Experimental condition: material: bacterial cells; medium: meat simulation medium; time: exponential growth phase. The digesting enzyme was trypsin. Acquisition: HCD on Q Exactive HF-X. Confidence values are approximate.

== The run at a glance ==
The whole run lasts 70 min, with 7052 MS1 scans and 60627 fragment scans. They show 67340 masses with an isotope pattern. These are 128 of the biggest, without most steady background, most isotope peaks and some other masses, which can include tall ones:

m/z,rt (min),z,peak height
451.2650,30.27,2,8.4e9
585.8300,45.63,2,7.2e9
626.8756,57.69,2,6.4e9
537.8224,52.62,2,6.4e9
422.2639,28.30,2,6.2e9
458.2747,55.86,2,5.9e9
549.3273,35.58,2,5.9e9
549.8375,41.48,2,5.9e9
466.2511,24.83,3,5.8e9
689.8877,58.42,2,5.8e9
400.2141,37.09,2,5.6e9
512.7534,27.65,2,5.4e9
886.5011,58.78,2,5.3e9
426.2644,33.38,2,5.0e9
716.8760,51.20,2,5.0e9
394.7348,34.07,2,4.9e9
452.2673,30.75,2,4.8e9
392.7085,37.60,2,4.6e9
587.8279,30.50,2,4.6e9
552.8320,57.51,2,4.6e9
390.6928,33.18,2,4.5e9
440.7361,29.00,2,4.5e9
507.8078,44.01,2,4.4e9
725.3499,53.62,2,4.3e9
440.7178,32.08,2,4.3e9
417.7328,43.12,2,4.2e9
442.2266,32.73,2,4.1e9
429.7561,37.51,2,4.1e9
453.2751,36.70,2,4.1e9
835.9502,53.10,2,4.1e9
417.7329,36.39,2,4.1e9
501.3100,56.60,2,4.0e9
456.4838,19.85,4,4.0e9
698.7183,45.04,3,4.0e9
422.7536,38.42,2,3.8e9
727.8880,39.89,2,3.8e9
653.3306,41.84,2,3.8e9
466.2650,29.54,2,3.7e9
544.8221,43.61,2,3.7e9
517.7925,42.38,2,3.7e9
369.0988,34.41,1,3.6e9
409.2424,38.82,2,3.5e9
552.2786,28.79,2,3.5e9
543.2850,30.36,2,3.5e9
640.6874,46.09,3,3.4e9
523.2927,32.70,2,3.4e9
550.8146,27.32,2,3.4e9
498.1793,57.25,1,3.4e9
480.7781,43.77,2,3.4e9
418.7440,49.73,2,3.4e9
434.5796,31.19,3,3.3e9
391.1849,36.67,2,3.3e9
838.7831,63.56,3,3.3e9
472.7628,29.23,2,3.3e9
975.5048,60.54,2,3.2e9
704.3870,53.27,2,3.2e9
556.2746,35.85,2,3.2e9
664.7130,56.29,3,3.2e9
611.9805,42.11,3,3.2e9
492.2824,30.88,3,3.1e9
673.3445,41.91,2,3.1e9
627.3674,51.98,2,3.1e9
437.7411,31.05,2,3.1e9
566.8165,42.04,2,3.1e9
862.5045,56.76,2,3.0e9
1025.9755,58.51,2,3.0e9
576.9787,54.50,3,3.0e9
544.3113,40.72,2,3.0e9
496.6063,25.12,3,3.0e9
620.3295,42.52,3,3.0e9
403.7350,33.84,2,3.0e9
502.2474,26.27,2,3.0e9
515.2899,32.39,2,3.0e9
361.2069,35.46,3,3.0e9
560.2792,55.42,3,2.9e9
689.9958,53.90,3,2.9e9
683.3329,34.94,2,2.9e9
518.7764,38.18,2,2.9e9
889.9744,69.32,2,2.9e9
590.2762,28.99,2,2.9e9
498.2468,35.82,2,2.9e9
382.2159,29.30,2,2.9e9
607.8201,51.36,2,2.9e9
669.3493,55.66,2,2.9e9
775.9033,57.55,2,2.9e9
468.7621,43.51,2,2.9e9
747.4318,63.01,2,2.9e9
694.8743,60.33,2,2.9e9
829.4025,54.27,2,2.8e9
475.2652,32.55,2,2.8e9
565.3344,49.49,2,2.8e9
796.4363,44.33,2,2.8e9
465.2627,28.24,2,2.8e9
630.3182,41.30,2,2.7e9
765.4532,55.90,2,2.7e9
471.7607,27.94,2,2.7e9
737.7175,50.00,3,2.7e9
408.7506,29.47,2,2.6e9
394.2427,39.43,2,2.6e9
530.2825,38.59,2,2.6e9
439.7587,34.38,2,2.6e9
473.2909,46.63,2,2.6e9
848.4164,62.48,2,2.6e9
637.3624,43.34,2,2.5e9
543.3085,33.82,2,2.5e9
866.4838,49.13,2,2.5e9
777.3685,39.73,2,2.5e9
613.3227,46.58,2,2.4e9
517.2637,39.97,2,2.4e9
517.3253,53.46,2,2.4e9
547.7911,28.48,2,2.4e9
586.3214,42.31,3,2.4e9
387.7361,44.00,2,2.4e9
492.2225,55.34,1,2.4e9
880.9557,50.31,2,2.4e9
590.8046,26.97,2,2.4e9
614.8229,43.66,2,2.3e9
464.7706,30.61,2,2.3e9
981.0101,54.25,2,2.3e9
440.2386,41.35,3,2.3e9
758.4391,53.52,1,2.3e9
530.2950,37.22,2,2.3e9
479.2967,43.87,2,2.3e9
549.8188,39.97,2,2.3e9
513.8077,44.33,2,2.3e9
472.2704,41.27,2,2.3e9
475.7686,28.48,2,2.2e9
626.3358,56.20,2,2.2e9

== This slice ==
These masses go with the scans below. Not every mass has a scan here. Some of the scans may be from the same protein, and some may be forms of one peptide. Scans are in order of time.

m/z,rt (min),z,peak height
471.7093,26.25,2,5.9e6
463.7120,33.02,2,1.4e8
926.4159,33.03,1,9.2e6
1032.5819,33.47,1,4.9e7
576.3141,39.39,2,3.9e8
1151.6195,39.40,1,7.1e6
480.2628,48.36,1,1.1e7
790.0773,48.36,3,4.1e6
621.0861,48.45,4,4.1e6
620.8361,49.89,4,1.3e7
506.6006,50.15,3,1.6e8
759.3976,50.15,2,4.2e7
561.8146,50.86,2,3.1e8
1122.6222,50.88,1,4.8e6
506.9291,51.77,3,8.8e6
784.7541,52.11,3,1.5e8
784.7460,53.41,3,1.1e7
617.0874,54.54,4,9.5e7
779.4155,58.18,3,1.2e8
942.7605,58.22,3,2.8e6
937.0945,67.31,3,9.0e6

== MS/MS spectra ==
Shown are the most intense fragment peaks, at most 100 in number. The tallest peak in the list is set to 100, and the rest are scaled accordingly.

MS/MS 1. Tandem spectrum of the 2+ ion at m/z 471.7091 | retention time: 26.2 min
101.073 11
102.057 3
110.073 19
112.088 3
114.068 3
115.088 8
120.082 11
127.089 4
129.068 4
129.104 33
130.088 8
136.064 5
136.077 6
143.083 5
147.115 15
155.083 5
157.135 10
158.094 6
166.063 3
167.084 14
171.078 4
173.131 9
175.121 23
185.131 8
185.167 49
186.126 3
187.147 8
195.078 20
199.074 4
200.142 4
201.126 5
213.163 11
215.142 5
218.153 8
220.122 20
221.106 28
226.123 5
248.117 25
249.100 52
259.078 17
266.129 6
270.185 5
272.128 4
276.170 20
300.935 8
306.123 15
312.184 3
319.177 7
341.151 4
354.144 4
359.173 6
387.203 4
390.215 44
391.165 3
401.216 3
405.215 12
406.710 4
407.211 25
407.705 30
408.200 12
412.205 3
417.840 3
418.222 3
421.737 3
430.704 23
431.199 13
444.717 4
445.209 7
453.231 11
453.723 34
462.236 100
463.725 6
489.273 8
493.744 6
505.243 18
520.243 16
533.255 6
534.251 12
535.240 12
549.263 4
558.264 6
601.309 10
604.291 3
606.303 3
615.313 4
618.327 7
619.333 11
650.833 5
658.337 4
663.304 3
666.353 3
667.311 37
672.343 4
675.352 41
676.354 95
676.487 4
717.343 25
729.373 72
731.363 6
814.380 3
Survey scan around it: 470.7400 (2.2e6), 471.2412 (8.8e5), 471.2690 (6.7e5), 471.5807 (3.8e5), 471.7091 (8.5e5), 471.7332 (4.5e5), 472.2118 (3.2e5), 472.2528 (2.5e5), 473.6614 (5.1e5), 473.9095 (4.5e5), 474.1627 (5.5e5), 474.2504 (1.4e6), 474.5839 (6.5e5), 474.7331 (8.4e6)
Fragment assignments:
y(5)	667.311
y(1)	175.121
y(2)	276.170
b(2)-NH3	259.078
y(4)	520.243
y(3)	405.215
F immonium	120.082
a(1)	101.073
b(3)-CH4SO	359.173
y(1)-NH3	158.094
y(3)-H2O	387.203
R-NH3 immonium	112.088
E immonium	102.057
Best hit: QM(ox)FDETR
Assignment confidence: probable, 90%
Source protein: Glutamate--tRNA ligase (gltX, A0AB35G0R2)

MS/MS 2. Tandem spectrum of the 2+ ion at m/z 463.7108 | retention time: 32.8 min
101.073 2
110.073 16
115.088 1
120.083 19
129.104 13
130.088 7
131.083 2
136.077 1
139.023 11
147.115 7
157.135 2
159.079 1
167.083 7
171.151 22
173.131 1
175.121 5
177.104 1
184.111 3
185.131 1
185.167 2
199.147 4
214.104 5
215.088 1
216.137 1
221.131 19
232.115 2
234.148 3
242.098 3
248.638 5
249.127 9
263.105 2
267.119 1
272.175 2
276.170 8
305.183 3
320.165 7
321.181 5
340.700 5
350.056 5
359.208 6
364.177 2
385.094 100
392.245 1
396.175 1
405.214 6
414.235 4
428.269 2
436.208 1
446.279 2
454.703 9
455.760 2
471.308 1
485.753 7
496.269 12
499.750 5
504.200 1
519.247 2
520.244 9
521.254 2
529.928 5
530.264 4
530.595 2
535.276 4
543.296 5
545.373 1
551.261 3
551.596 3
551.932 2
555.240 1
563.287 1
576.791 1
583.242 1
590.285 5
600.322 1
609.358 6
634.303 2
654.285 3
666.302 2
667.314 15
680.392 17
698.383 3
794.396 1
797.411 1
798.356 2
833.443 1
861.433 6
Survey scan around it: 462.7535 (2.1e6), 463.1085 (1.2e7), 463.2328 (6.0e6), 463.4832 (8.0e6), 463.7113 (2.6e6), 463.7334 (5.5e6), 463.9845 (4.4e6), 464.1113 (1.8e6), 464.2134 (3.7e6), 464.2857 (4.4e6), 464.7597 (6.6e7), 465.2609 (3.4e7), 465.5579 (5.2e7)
Relative to scan 1, the neutral mass is about 16.00 Da lighter. The peaks in common include scan 1's y(1), y(2), y(3), y(4) and y(5).
Fragment assignments:
F immonium	120.083
y(5)	667.314
y(4)	520.244
prec-H2O^2+	454.703
y(2)	276.170
y(3)	405.214
y(1)	175.121
b(2)-H2O	242.098
y(6)	798.356
a(1)	101.073
a(2)	232.115
b(4)-H2O	504.200
Best hit: QMFDETR
Assignment confidence: secure, 99%
Source protein: Glutamate--tRNA ligase (gltX, A0AB35G0R2)

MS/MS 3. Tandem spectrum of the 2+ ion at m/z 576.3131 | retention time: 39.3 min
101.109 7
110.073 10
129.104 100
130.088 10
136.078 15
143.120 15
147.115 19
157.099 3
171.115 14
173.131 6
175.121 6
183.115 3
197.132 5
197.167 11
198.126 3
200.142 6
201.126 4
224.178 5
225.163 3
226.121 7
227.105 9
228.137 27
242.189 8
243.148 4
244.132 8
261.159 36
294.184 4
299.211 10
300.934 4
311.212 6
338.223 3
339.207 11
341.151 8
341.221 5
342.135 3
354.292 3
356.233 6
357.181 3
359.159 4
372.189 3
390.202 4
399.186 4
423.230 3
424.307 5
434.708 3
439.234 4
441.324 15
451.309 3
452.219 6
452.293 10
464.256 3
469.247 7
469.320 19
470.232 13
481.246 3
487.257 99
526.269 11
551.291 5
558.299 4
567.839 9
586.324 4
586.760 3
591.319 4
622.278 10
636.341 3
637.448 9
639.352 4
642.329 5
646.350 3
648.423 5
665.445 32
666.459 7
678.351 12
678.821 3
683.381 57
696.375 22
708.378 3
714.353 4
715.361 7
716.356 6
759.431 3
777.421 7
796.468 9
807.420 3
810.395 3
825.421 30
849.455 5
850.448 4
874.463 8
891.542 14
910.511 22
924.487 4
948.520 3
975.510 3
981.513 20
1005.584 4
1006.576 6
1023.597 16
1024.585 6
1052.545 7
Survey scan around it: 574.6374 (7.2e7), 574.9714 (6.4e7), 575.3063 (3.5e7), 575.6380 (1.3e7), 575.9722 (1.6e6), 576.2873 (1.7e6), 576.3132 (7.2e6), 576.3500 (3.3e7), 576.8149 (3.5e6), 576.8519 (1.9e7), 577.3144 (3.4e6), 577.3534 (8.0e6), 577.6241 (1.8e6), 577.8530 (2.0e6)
Fragment assignments:
y(7)	825.421
b(3)	228.137
y(6)	696.375
y(9)	981.513
Y immonium	136.078
a(2)	143.120
b(2)	171.115
y(4)	526.269
y(10)	1052.545
a(3)	200.142
y(1)	175.121
y(3)	439.234
y(5)	639.352
y(8)	924.487
Best hit: VAGVEGISYTR
Assignment confidence: secure, 99%
Source protein: Glutamate--tRNA ligase (gltX, A0AB35G0R2)
Likely also present: KLNLPVPENK, charge 2, m/z 576.35; its peaks: y(1) 147.115, b(2) 242.189, y(2) 261.159, b(3) 356.233, y(3) 390.202, b(4) 469.320, y(4) 487.257, y(5) 586.324, b(6) 665.445, y(6) 683.381, y(7) 796.468, b(8) 891.542, y(8) 910.511, b(9) 1005.584, y(9) 1023.597

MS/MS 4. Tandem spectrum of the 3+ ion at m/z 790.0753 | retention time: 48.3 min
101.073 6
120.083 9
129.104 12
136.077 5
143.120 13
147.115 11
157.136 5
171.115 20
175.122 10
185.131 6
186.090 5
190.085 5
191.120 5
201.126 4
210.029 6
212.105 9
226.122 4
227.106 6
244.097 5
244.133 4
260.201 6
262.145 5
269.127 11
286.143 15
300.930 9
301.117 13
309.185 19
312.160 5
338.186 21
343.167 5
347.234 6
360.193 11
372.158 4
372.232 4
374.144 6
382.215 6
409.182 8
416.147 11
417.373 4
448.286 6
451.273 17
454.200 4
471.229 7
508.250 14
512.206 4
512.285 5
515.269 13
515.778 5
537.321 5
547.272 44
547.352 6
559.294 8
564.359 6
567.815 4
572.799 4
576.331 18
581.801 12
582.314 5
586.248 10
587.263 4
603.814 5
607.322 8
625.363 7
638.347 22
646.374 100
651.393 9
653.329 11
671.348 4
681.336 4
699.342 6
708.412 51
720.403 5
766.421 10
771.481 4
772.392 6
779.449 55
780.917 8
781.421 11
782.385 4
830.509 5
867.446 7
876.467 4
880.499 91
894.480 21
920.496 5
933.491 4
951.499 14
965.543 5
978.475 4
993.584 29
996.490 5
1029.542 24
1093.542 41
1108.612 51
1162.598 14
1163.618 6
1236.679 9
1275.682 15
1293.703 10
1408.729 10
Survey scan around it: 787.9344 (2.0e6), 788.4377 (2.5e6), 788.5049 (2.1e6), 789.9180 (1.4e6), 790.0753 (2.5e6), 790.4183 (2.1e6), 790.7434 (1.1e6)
Fragment assignments:
y(9)^2+	547.272
y(9)	1093.542
y(9)-CH4SO	1029.542
b(12)^2+	638.347
b(8)	894.480
b(12)	1275.682
b(11)	1162.598
y(4)	508.250
b(9)	951.499
b(11)^2+	581.801
y(1)-H2O	129.104
int(GPN)	269.127
y(1)	147.115
b(6)	653.329
b(7)	766.421
y(5)	607.322
y(3)	409.182
y(7)	867.446
b(2)	185.131
int(PEM(ox))	374.144
Q immonium	101.073
int(GPNL)	382.215
y(8)	996.490
y(6)	720.403
y(10)^2+	603.814
y(2)	262.145
a(2)	157.136
b(10)-H2O^2+	515.778
b(11)-H2O^2+	572.799
b(9)-H2O	933.491
b(8)-H2O	876.467
y(8)-H2O	978.475
y(2)-H2O	244.133
Best hit: IATTHEIQGPNLPEM(ox)LVVM(ox)DK
Assignment confidence: secure, 99%
Source protein: Glutamate--tRNA ligase (gltX, A0AB35G0R2)
Likely also present: VADGQDLTAGSIIYR, charge 2, m/z 789.92; its peaks: b(2) 171.115, y(1) 175.122, b(3) 286.143, y(2) 338.186, b(4) 343.167, y(3) 451.273, b(5) 471.229, y(4) 564.359, y(5) 651.393, b(7) 699.342, y(6) 708.412, y(7) 779.449, y(8) 880.499, y(9) 993.584, y(10) 1108.612, y(11) 1236.679, y(12) 1293.703, y(13) 1408.729

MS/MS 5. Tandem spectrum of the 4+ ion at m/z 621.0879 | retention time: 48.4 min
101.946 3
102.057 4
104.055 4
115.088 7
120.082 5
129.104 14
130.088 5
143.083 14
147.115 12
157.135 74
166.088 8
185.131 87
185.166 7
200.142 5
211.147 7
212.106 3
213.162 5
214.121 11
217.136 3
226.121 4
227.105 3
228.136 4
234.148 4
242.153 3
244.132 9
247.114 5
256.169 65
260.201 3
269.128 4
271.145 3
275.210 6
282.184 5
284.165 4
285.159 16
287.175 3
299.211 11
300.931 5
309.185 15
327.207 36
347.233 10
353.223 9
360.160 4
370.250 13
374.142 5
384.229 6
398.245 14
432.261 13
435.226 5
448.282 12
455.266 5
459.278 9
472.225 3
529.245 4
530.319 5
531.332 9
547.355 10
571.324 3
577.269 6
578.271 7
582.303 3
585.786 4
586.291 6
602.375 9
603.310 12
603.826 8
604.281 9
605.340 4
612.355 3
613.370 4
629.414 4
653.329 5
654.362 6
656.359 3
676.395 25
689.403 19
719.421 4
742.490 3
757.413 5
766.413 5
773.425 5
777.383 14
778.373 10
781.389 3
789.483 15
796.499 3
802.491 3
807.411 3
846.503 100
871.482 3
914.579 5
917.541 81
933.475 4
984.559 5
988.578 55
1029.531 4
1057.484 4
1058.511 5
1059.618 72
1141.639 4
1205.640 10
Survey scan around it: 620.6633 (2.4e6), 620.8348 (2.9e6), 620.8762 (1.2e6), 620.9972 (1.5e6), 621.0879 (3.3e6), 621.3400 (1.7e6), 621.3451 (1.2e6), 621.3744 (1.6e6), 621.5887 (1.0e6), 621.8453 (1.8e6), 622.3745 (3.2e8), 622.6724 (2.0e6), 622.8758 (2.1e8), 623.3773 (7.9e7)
Fragment assignments:
b(2)	185.131
a(2)	157.135
y(1)-H2O	129.104
y(1)	147.115
y(10)	1205.640
y(2)	275.210
b(6)	653.329
y(1)-NH3	130.088
b(7)	766.413
b(9)-H2O	933.475
y(10)-CH4SO	1141.639
y(6)	719.421
E immonium	102.057
M immonium	104.055
Best hit: IATTHEIQGPNLPEM(ox)LVVMDKK at M+1
Assignment confidence: uncertain, 50%
Source protein: Glutamate--tRNA ligase (gltX, A0AB35G0R2), if the peptide is right

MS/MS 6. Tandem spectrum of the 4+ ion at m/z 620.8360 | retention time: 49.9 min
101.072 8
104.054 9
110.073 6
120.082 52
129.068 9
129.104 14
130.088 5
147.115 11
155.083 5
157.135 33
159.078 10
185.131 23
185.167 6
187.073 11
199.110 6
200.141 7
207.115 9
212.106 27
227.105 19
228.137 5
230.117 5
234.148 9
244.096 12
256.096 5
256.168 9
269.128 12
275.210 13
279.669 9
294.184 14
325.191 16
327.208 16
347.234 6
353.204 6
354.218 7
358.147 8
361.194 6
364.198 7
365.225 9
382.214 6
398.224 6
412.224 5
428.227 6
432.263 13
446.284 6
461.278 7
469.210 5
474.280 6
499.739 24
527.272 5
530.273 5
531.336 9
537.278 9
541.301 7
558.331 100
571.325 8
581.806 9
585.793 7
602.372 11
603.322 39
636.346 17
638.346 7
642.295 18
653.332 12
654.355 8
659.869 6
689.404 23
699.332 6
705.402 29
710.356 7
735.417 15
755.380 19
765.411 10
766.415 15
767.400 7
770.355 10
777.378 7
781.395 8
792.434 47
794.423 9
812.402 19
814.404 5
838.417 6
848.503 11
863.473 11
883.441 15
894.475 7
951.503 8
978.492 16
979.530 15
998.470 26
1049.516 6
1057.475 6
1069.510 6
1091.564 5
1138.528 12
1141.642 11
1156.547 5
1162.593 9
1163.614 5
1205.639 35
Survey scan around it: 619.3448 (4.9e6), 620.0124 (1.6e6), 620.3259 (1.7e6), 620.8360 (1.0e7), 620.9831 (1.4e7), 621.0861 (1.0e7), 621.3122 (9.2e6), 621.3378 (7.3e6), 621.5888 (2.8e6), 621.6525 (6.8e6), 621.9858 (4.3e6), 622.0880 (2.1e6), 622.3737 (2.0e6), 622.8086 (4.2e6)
Relative to scan 4, this peptide measures about 112.11 Da heavier. The peaks in common include that scan's b(6), b(7), b(8), b(9), b(11), b(11)^2+, b(12)^2+ and y(1). Moved by the same mass, divided by the ion's charge: scan 4's y(9) to 1205.639 (y(10) here), y(9)^2+ to 603.322 (y(10)^2+ here), y(10)^2+ to 659.869 (y(11)^2+ here).
Fragment assignments:
y(10)^2+	603.322
y(10)	1205.639
a(2)	157.135
b(2)	185.131
y(5)	636.346
int(PNL)	325.191
y(8)	979.530
b(7)	766.415
y(6)	735.417
y(1)-H2O	129.104
y(2)	275.210
int(GPN)	269.128
b(6)	653.332
y(10)-CH4SO	1141.642
y(7)	848.503
y(1)	147.115
y(13)^2+	765.411
b(11)^2+	581.806
M immonium	104.054
b(11)	1162.593
y(4)	537.278
int(PEM)	358.147
Q immonium	101.072
y(10)-CH4SO^2+	571.325
b(9)	951.503
b(8)	894.475
b(12)^2+	638.346
H immonium	110.073
int(GPNL)	382.214
y(11)^2+	659.869
y(9)-NH3	1091.564
int(TTHE)	469.210
y(1)-NH3	130.088
Best hit: IATTHEIQGPNLPEMLVVM(ox)DKK
Assignment confidence: secure, 99%
Source protein: Glutamate--tRNA ligase (gltX, A0AB35G0R2)
Likely also present: LFHEDIGADASFPNLSK, charge 3, m/z 620.98; its peaks: y(2) 234.148, y(3) 347.234, b(3) 398.224, y(4) 461.278, y(5) 558.331, b(5) 642.295, y(6) 705.402, b(6) 755.380, y(7) 792.434, b(7) 812.402, y(8) 863.473, b(8) 883.441, b(9) 998.470, b(10) 1069.510, b(11) 1156.547

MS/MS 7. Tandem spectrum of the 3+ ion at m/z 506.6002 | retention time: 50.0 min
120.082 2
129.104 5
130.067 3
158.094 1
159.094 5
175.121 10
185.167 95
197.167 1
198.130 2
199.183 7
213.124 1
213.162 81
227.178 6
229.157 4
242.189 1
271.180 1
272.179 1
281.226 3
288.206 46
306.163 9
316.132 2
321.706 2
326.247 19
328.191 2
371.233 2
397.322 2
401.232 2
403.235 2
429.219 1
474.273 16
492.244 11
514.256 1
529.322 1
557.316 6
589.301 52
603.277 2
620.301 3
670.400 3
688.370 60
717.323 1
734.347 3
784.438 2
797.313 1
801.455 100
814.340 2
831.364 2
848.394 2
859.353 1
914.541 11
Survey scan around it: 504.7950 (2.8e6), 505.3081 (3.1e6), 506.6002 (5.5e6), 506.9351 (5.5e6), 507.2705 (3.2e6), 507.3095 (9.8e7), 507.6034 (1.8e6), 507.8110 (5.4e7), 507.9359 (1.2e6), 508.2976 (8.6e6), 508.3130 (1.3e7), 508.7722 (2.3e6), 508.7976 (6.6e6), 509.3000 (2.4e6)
Fragment assignments:
y(3)	492.244
y(1)	175.121
y(2)	306.163
b(4)	557.316
W immonium	159.094
y(5)	734.347
y(4)	620.301
b(5)	670.400
y(6)-NH3	831.364
b(3)	371.233
b(6)	784.438
y(6)	848.394
y(4)-NH3	603.277
y(5)-NH3	717.323
b(2)	242.189
y(1)-NH3	158.094
a(4)	529.322
Best hit: KLEWINNQWMR
Assignment confidence: probable, 90%
Source protein: Glutamate--tRNA ligase (gltX, A0AB35G0R2)

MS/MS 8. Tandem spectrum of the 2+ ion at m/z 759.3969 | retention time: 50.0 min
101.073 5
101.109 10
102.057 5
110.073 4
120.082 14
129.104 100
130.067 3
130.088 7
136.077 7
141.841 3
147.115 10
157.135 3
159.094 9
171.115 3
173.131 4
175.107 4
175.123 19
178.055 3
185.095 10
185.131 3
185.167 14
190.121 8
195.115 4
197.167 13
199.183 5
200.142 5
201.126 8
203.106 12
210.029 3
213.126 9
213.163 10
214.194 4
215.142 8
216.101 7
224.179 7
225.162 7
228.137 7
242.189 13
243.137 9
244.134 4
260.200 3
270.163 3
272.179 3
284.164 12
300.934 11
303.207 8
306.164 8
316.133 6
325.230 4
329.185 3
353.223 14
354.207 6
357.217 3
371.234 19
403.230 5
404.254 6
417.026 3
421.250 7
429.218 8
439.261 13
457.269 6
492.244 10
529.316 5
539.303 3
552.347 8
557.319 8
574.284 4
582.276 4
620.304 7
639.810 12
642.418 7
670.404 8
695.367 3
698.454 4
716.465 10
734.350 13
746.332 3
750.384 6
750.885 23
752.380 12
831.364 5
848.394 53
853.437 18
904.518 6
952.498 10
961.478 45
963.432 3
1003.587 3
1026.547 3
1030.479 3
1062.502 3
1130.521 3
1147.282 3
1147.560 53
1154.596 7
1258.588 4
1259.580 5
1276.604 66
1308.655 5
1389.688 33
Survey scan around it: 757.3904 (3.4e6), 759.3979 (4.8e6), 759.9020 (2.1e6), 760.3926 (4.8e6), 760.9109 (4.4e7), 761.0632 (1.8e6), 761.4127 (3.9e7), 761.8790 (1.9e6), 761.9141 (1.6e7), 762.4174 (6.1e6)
Same neutral mass as scan 7, in a different charge state and at about the same time. Shared peaks include that scan's b(4), b(5), y(1), y(2), y(3), y(4), y(5) and y(6).
Fragment assignments:
y(9)	1276.604
y(8)	1147.560
y(6)	848.394
y(7)	961.478
y(10)	1389.688
prec-NH3^2+	750.885
y(1)	175.123
b(3)	371.234
b(3)-H2O	353.223
b(2)	242.189
y(5)	734.350
a(1)	101.109
y(3)	492.244
W immonium	159.094
int(LE)	243.137
b(4)	557.319
b(5)	670.404
int(LEW)	429.218
int(LE-CO)	215.142
y(2)	306.164
b(2)-H2O	224.179
b(2)-NH3	225.162
y(4)	620.304
int(IN)	228.137
int(EW)	316.133
b(3)-NH3	354.207
E immonium	102.057
y(6)-NH3	831.364
Q immonium	101.073
a(4)	529.316
int(IN-CO)	200.142
y(9)-NH3	1259.580
y(9)-H2O	1258.588
a(2)	214.194
y(8)^2+	574.284
b(8)	1026.547
b(4)-H2O	539.303
Best hit: KLEWINNQWMR
Assignment confidence: secure, 99%
Source protein: Glutamate--tRNA ligase (gltX, A0AB35G0R2)

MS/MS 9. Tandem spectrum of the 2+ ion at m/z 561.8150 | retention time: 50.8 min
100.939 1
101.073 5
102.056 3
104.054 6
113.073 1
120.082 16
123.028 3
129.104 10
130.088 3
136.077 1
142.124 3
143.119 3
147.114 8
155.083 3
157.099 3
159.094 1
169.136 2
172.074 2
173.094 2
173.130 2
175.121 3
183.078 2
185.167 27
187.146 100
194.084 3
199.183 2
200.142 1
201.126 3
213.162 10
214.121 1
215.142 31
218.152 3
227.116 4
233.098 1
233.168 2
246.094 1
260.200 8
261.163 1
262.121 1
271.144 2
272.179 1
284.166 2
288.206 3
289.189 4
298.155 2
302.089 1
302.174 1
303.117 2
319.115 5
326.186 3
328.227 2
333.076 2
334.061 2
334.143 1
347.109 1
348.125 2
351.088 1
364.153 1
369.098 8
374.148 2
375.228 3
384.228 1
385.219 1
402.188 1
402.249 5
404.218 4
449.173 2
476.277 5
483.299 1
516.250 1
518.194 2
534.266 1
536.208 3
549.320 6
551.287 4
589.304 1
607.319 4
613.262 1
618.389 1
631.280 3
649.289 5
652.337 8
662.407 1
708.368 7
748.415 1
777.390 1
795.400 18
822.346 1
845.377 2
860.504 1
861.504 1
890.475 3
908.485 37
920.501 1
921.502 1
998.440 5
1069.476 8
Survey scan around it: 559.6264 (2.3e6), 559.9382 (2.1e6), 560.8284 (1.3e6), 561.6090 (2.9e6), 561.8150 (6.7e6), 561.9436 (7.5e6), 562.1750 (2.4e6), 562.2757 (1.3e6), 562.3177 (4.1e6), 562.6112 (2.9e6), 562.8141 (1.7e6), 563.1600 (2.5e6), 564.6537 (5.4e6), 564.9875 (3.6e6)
Fragment assignments:
a(2)	187.146
y(8)	908.485
b(2)	215.142
y(7)	795.400
y(1)-H2O	129.104
y(2)	260.200
y(1)	147.114
y(6)	708.368
M immonium	104.054
y(4)	476.277
y(5)	607.319
y(1)-NH3	130.088
int(LS)	201.126
y(3)	375.228
y(8)-H2O	890.475
b(3)	328.227
int(TMTD)	449.173
int(MTD)	348.125
int(LS-CO)	173.130
int(LST-H2O)	284.166
y(7)-H2O	777.390
int(TM)	233.098
y(5)-H2O	589.304
int(LST)	302.174
Best hit: TILSTMTDIK
Assignment confidence: secure, 99%
Source protein: Glutamate--tRNA ligase (gltX, A0AB35G0R2)

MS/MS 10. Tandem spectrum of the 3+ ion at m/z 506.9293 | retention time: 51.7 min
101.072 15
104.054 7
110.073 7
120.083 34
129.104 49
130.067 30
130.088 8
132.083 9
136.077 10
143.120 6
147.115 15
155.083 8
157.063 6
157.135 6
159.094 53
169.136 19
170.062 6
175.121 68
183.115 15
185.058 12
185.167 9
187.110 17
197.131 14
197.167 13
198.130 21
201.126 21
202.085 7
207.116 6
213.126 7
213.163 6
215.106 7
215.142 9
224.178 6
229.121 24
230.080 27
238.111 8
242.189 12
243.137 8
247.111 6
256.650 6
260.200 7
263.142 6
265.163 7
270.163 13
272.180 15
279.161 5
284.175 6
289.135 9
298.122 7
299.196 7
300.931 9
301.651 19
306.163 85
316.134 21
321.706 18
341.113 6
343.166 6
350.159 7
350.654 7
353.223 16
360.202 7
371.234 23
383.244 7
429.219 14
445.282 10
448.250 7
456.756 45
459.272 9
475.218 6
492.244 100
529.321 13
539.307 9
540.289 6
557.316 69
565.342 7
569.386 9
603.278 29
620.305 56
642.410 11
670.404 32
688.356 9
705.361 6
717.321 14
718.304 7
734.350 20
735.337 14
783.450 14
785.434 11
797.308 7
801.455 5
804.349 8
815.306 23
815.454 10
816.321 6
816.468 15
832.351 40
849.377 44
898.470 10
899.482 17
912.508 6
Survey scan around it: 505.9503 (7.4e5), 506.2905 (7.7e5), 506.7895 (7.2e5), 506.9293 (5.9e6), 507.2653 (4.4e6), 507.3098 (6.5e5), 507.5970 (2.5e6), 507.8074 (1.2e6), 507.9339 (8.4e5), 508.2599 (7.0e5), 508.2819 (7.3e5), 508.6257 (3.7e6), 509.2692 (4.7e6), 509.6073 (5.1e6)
Against scan 8, this peptide measures about 0.99 Da heavier. Shared peaks include that scan's b(3), b(4), b(5), y(1), y(2), y(3), y(4) and y(5). Shifted by that mass: that scan's y(6) to 849.377.
Fragment assignments:
y(3)	492.244
y(2)	306.163
b(4)	557.316
y(1)	175.121
y(4)	620.305
W immonium	159.094
y(6)	849.377
y(6)-NH3	832.351
b(5)	670.404
y(4)-NH3	603.278
int(N(deam)N)	230.080
int(IN(deam))	229.121
b(3)	371.234
int(EW)	316.134
int(IN(deam)-CO)	201.126
y(5)	734.350
b(7)	899.482
b(3)-H2O	353.223
Q immonium	101.072
int(LEW)	429.219
y(5)-NH3	717.321
a(4)	529.321
b(2)	242.189
b(6)	785.434
b(4)-H2O	539.307
y(2)-NH3	289.135
int(LE-CO)	215.142
y(3)-NH3^2+	238.111
int(LE)	243.137
int(EW-H2O)	298.122
M immonium	104.054
int(N(deam)N-CO)	202.085
y(3)-NH3	475.218
b(4)-NH3	540.289
b(2)-H2O	224.178
int(IN(deam)N)	343.166
b(4)^2+	279.161
Best hit: KLEWIN(deam)NQWMR
Assignment confidence: uncertain, 50%
Runners-up: KLEWINN(deam)QWMR (outside chance, 35%)
The fragments leave the site open.
Source protein: Glutamate--tRNA ligase (gltX, A0AB35G0R2)

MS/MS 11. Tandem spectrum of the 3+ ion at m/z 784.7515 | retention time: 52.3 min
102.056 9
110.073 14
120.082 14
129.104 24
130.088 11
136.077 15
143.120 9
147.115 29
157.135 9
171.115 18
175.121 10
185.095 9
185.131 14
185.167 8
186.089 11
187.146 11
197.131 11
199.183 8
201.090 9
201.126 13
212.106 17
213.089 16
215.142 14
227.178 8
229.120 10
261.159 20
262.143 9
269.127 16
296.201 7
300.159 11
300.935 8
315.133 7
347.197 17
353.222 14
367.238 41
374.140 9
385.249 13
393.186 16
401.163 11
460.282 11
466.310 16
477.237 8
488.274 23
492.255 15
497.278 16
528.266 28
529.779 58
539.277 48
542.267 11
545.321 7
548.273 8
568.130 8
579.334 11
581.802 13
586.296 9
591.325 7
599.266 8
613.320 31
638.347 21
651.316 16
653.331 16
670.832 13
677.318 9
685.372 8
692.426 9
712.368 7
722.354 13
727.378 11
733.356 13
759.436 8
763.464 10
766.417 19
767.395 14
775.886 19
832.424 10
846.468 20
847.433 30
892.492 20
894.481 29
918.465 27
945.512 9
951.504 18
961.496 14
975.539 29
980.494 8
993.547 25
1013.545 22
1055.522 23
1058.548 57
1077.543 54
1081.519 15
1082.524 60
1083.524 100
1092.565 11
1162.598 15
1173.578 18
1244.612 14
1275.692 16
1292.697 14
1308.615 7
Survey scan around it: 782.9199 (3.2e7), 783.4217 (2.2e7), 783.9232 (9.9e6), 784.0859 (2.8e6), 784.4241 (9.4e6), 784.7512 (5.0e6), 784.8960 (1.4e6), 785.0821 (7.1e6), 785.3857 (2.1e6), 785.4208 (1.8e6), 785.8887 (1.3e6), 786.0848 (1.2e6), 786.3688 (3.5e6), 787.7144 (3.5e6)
Against scan 4, this peptide measures about 15.97 Da lighter. The peaks in common include that scan's b(8), b(9), b(11), b(11)^2+, b(12), b(12)^2+, y(1) and y(2). Moved by the same mass, divided by the ion's charge: scan 4's y(9)^2+ to 539.277.
Fragment assignments:
y(9)	1077.543
y(9)^2+	539.277
y(1)	147.115
b(8)	894.481
y(1)-H2O	129.104
y(9)-CH4SO	1013.545
b(12)^2+	638.347
b(7)	766.417
b(9)	951.504
y(3)	393.186
b(12)	1275.692
int(GPN)	269.127
b(6)	653.331
b(11)	1162.598
y(4)	492.255
H immonium	110.073
b(2)	185.131
b(11)^2+	581.802
y(1)-NH3	130.088
E immonium	102.056
int(PEM(ox)LV)	586.296
a(2)	157.135
int(PEM(ox))	374.140
y(2)	262.143
y(8)	980.494
int(PEM(ox)LVV)	685.372
y(5)	591.325
Best hit: IATTHEIQGPNLPEM(ox)LVVMDK
Assignment confidence: probable, 90%
Source protein: Glutamate--tRNA ligase (gltX, A0AB35G0R2)
Likely also present: LLNHTLAETLADPDSGEIIAEK, charge 3, m/z 784.08; its peaks: b(2) 227.178, y(3) 347.197, y(4) 460.282, b(5) 579.334, y(7) 759.436, y(8) 846.468, y(9) 961.496, b(9) 993.547, y(10) 1058.548, y(11) 1173.578, y(12) 1244.612, b(12) 1292.697

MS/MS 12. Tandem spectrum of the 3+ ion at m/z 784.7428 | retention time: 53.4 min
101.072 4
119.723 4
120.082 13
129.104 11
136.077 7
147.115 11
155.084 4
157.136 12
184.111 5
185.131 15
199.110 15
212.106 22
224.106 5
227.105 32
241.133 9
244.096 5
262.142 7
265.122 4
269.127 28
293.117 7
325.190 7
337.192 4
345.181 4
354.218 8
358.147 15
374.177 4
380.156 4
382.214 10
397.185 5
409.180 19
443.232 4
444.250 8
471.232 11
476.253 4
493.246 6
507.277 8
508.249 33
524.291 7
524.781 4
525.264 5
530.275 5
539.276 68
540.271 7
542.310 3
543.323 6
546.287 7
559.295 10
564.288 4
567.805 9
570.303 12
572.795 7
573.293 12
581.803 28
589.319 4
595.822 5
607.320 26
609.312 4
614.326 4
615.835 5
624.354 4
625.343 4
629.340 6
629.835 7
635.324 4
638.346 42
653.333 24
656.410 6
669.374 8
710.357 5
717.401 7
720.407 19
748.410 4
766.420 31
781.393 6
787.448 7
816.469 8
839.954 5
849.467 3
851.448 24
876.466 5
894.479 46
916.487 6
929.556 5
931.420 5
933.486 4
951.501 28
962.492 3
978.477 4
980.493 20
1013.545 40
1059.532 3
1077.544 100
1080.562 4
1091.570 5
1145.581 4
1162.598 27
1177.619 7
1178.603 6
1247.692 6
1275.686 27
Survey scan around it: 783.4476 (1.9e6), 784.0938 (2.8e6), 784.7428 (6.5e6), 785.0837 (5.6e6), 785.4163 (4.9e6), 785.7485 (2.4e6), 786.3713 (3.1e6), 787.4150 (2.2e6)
Same precursor as scan 11. A modification may sit on another residue here, which would move the fragments between the two sites. Recurring here: scan 11's b(11)^2+, b(12), b(12)^2+, y(1), y(2), y(8), y(9) and y(9)^2+.
Fragment assignments:
y(9)	1077.544
y(9)^2+	539.276
b(8)	894.479
b(12)^2+	638.346
y(9)-CH4SO	1013.545
y(4)	508.249
int(PE)	227.105
b(7)	766.420
b(11)^2+	581.803
b(9)	951.501
int(GPN)	269.127
b(11)	1162.598
b(12)	1275.686
y(5)	607.320
b(6)	653.333
y(7)	851.448
int(PN)	212.106
y(8)	980.493
y(6)	720.407
y(3)	409.180
b(2)	185.131
int(PE-CO)	199.110
int(PEM)	358.147
int(PEMLV)	570.303
a(2)	157.136
b(11)-NH3^2+	573.293
y(1)	147.115
int(LPEM)	471.232
y(1)-H2O	129.104
int(GPNL)	382.214
int(PEMLVV)	669.374
y(4)-CH4SO	444.250
y(9)-CH4SO^2+	507.277
y(2)	262.142
y(7)-CH4SO	787.448
b(5)	524.291
int(PNL)	325.190
b(12)-NH3^2+	629.835
b(11)-H2O^2+	572.795
b(12)-H2O^2+	629.340
y(5)-CH4SO	543.323
y(8)-CH4SO	916.487
y(6)-CH4SO	656.410
a(12)	1247.692
y(10)^2+	595.822
b(8)-H2O	876.466
int(QGPN)	397.185
int(PN-CO)	184.111
y(9)-H2O^2+	530.275
b(9)-H2O	933.486
int(GP)	155.084
y(3)-CH4SO	345.181
b(9)^2+	476.253
b(7)-H2O	748.410
a(6)	625.343
b(10)^2+	524.781
Q immonium	101.072
b(6)-H2O	635.324
b(11)-NH3	1145.581
int(EML)	374.177
y(9)-H2O	1059.532
Best hit: IATTHEIQGPNLPEMLVVM(ox)DK
Assignment confidence: secure, 99%
Source protein: Glutamate--tRNA ligase (gltX, A0AB35G0R2)

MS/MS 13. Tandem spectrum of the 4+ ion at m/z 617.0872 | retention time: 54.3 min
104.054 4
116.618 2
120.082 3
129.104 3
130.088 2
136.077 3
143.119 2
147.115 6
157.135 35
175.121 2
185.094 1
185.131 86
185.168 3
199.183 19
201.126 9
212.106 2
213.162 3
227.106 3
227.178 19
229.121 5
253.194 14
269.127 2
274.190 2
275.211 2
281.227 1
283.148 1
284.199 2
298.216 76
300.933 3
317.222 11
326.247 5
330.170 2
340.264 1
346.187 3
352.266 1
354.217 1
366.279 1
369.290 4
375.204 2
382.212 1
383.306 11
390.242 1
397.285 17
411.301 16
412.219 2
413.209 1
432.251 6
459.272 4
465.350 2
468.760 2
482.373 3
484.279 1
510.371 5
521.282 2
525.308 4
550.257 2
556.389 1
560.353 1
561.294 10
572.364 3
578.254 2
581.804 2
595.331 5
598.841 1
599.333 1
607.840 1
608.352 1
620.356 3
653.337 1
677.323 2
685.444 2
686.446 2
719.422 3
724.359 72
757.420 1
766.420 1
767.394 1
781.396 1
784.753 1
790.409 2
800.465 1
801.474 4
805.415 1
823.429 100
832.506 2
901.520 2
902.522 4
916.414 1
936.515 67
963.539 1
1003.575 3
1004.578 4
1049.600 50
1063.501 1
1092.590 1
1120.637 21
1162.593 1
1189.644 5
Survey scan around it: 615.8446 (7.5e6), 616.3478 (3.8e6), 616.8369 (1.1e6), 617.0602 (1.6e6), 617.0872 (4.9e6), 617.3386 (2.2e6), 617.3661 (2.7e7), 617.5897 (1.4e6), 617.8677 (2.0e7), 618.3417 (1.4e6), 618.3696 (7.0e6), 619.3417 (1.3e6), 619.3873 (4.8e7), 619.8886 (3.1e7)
Fragment assignments:
b(2)	185.131
a(2)	157.135
y(1)	147.115
y(10)	1189.644
y(10)^2+	595.331
M immonium	104.054
y(6)	719.422
y(1)-H2O	129.104
y(5)	620.356
y(1)-NH3	130.088
b(11)^2+	581.804
y(2)	275.211
y(4)	521.282
y(7)	832.506
y(8)	963.539
b(6)	653.337
b(7)	766.420
y(13)^2+	757.420
y(9)	1092.590
b(11)	1162.593
y(3)	390.242
Best hit: IATTHEIQGPNLPEMLVVMDKK at M+1
Assignment confidence: secure, 99%
Source protein: Glutamate--tRNA ligase (gltX, A0AB35G0R2)

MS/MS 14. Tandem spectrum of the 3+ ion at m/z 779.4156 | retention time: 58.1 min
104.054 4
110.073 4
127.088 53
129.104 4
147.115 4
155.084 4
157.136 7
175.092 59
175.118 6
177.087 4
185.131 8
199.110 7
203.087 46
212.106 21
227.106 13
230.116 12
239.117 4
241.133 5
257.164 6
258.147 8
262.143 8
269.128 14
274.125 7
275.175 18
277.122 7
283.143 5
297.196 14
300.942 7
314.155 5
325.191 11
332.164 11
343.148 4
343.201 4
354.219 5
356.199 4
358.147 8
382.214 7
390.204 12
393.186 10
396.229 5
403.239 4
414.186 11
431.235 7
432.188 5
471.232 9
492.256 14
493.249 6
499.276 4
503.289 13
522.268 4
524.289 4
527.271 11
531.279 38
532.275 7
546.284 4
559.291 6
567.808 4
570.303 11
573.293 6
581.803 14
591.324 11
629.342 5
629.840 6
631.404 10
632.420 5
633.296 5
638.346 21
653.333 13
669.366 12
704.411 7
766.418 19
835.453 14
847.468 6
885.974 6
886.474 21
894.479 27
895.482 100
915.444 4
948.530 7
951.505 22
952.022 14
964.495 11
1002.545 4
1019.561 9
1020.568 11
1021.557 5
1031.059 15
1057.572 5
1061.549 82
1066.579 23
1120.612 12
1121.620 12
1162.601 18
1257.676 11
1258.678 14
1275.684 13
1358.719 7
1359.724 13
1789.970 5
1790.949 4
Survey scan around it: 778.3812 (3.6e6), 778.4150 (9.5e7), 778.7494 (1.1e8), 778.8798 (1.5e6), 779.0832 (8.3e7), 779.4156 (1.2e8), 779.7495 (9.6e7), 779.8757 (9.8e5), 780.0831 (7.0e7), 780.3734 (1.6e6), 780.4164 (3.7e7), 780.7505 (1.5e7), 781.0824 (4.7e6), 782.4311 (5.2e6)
Compared with scan 12, this peptide measures about 15.98 Da lighter. Recurring here: that scan's b(8), b(9), b(11), b(11)^2+, b(12), b(12)^2+, y(1) and y(2). Moved by the same mass: that scan's y(4) to 492.256, y(5) to 591.324, y(6) to 704.411, y(7) to 835.453, y(8) to 964.495.
Fragment assignments:
y(9)	1061.549
y(9)^2+	531.279
b(8)	894.479
b(9)	951.505
b(12)^2+	638.346
b(7)	766.418
b(11)	1162.601
y(7)	835.453
b(11)^2+	581.803
y(4)	492.256
int(GPN)	269.128
b(12)-H2O M+1	1258.678
b(12)	1275.684
b(6)	653.333
int(PNL)	325.191
int(PEMLV)	570.303
y(8)	964.495
y(5)	591.324
b(12)-H2O	1257.676
y(3)	393.186
int(LPEM)	471.232
int(PEM)	358.147
b(2)	185.131
y(2)	262.143
int(GPNL)	382.214
y(6)	704.411
a(2)	157.136
b(11)-NH3^2+	573.293
b(12)-H2O^2+ M+1	629.840
b(12)-H2O^2+	629.342
int(IQGP)	396.229
int(QGP)	283.143
y(1)	147.115
b(5)	524.289
H immonium	110.073
y(1)-H2O	129.104
y(9)-H2O^2+	522.268
M immonium	104.054
Best hit: IATTHEIQGPNLPEMLVVMDK
Assignment confidence: secure, 99%
Source protein: Glutamate--tRNA ligase (gltX, A0AB35G0R2)

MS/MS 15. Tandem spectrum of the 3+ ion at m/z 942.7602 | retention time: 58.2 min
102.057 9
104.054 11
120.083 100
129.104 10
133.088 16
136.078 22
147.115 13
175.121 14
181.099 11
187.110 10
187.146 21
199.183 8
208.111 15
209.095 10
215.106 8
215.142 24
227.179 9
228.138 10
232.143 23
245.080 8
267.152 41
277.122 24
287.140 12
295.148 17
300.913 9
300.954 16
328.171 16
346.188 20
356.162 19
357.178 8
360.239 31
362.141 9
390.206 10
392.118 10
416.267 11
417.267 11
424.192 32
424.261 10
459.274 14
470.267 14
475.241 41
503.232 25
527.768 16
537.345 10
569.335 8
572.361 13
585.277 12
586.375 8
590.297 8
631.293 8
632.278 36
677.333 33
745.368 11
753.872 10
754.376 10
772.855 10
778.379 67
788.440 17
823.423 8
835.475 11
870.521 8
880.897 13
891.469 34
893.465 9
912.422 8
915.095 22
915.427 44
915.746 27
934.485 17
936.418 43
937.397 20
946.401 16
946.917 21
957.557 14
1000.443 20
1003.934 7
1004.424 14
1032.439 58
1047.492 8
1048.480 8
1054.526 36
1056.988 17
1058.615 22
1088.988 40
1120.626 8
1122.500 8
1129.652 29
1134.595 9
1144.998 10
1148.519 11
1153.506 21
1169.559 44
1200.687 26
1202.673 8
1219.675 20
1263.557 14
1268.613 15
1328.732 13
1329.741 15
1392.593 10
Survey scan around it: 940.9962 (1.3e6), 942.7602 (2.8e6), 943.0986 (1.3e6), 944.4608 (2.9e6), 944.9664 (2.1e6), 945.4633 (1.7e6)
Fragment assignments:
F immonium	120.083
y(7)	778.379
y(18)^2+	1032.439
y(10)	1169.559
prec-H2O^3+	936.418
int(FF-CO)	267.152
y(19)^2+	1088.988
b(5)-NH3	632.278
y(9)	1054.526
y(8)	891.469
y(6)	677.333
int(FFE)	424.192
y(3)	360.239
b(4)-NH3	503.232
int(LT)	215.142
int(FE)	277.122
Y immonium	136.078
int(LT-CO)	187.146
y(20)^2+	1153.506
y(18)-CH4SO^2+	1000.443
y(16)-H2O^2+	937.397
b(3)-NH3	356.162
y(19)-CH4SO^2+	1056.988
int(FF)	295.148
y(16)^2+	946.401
y(9)^2+	527.768
y(11)	1268.613
b(2)-H2O	208.111
b(11)-H2O	1263.557
y(15)^2+	880.897
y(1)	147.115
y(10)^2+	585.277
y(5)-NH3^2+	287.140
b(10)-H2O	1148.519
M immonium	104.054
b(6)-NH3	745.368
int(VD-CO)	187.110
int(DEM(ox))	392.118
b(2)-NH3	209.095
b(12)-H2O	1392.593
y(13)^2+	772.855
int(FEL)	390.206
y(1)-H2O	129.104
y(20)-NH3^2+	1144.998
E immonium	102.057
int(M(ox)VD)	362.141
int(DE)	245.080
b(5)-H2O	631.293
int(VD)	215.106
y(5)	590.297
y(17)^2+	1003.934
Best hit: QPFFELGDMTDEM(ox)VDYLTSDDGRK at M+1
Assignment confidence: secure, 99%
Source protein: Glutamate--tRNA ligase (gltX, A0AB35G0R2)

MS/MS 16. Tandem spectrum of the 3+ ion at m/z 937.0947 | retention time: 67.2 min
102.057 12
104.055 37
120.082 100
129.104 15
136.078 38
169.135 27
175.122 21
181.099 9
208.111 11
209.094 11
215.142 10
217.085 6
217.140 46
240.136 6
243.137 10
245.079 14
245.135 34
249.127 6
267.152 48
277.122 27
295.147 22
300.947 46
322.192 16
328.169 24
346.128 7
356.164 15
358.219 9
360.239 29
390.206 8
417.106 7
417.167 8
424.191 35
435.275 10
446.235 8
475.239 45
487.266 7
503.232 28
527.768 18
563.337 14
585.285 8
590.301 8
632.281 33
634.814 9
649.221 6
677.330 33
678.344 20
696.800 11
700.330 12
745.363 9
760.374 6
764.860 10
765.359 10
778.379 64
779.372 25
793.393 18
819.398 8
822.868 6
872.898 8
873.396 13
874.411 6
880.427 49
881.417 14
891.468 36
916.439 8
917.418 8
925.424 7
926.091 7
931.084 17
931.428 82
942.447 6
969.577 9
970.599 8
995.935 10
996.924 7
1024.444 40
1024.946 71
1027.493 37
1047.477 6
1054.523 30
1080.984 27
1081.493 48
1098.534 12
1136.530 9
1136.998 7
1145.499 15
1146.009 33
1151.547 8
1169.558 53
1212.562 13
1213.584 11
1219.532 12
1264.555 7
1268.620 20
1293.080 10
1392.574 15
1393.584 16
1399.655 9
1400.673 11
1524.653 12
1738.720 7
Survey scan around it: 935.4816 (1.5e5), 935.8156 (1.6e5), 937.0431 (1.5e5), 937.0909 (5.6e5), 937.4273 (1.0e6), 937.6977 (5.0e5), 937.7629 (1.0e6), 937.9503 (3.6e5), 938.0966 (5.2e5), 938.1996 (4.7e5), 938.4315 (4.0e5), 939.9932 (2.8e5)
Fragment assignments:
F immonium	120.082
prec-NH3^3+	931.428
y(18)^2+ M+1	1024.946
y(7)	778.379
y(10)	1169.558
int(FF-CO)	267.152
y(19)^2+ M+1	1081.493
y(18)^2+	1024.444
Y immonium	136.078
M immonium	104.055
y(8)	891.468
int(FFE)	424.191
y(6)	677.330
y(20)^2+ M+1	1146.009
b(5)-NH3	632.281
y(9)	1054.523
y(3)	360.239
b(4)-NH3	503.232
int(FE)	277.122
y(19)^2+	1080.984
int(FF)	295.147
y(11)	1268.620
y(9)^2+	527.768
prec-H2O^3+	931.084
b(12)-NH3	1393.584
b(12)-H2O	1392.574
y(20)^2+	1145.499
b(3)-NH3	356.164
y(1)-H2O	129.104
int(DE)	245.079
y(15)^2+ M+1	873.396
E immonium	102.057
y(12)^2+	700.330
b(2)-NH3	209.094
b(2)-H2O	208.111
int(LT)	215.142
y(17)^2+	995.935
y(13)^2+ M+1	765.359
y(13)^2+	764.860
int(EL)	243.137
y(11)^2+	634.814
y(12)	1399.655
b(6)-NH3	745.363
b(8)-NH3	917.418
y(10)^2+	585.285
b(8)-H2O	916.439
y(8)^2+	446.235
y(15)^2+	872.898
y(5)	590.301
y(10)-H2O	1151.547
int(FEL)	390.206
int(TDE)	346.128
y(20)-NH3^2+	1136.998
b(15)-NH3	1738.720
int(TD)	217.085
int(FE-CO)	249.127
y(7)-H2O	760.374
b(9)-H2O	1047.477
Best hit: QPFFELGDMTDEMVDYLTSDDGRK
Assignment confidence: secure, 99%
Source protein: Glutamate--tRNA ligase (gltX, A0AB35G0R2)

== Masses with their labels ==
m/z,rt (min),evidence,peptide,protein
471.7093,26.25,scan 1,QM(ox)FDETR,gltX
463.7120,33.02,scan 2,QMFDETR,gltX
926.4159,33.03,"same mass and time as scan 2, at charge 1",QMFDETR,gltX
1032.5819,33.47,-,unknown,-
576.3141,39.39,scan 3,VAGVEGISYTR,gltX
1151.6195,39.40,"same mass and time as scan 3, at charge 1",VAGVEGISYTR,gltX
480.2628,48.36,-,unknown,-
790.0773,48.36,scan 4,IATTHEIQGPNLPEM(ox)LVVM(ox)DK,gltX
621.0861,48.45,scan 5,IATTHEIQGPNLPEM(ox)LVVMDKK at M+1 (only a guess),"gltX, if the peptide is right"
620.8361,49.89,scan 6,IATTHEIQGPNLPEMLVVM(ox)DKK,gltX
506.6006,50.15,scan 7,KLEWINNQWMR,gltX
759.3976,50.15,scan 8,KLEWINNQWMR,gltX
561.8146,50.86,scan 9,TILSTMTDIK,gltX
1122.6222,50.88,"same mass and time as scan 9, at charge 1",TILSTMTDIK,gltX
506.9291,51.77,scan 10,KLEWIN(deam)NQWMR (site uncertain),gltX
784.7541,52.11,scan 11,IATTHEIQGPNLPEM(ox)LVVMDK,gltX
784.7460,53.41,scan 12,IATTHEIQGPNLPEMLVVM(ox)DK,gltX
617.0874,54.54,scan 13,IATTHEIQGPNLPEMLVVMDKK at M+1,gltX
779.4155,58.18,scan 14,IATTHEIQGPNLPEMLVVMDK,gltX
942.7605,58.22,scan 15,QPFFELGDMTDEM(ox)VDYLTSDDGRK at M+1,gltX
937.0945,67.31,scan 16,QPFFELGDMTDEMVDYLTSDDGRK,gltX

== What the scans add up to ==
- Scans 1, 2, 3, 4, 6, 7, 8, 9, 10, 11, 12, 13, 14, 15 and 16: 7 peptides of Glutamate--tRNA ligase (gltX, A0AB35G0R2). These scans cover residues 310-316, 328-338, 376-386, 394-417 and 462-493 of its 498 residues. Scan 5 may belong here too.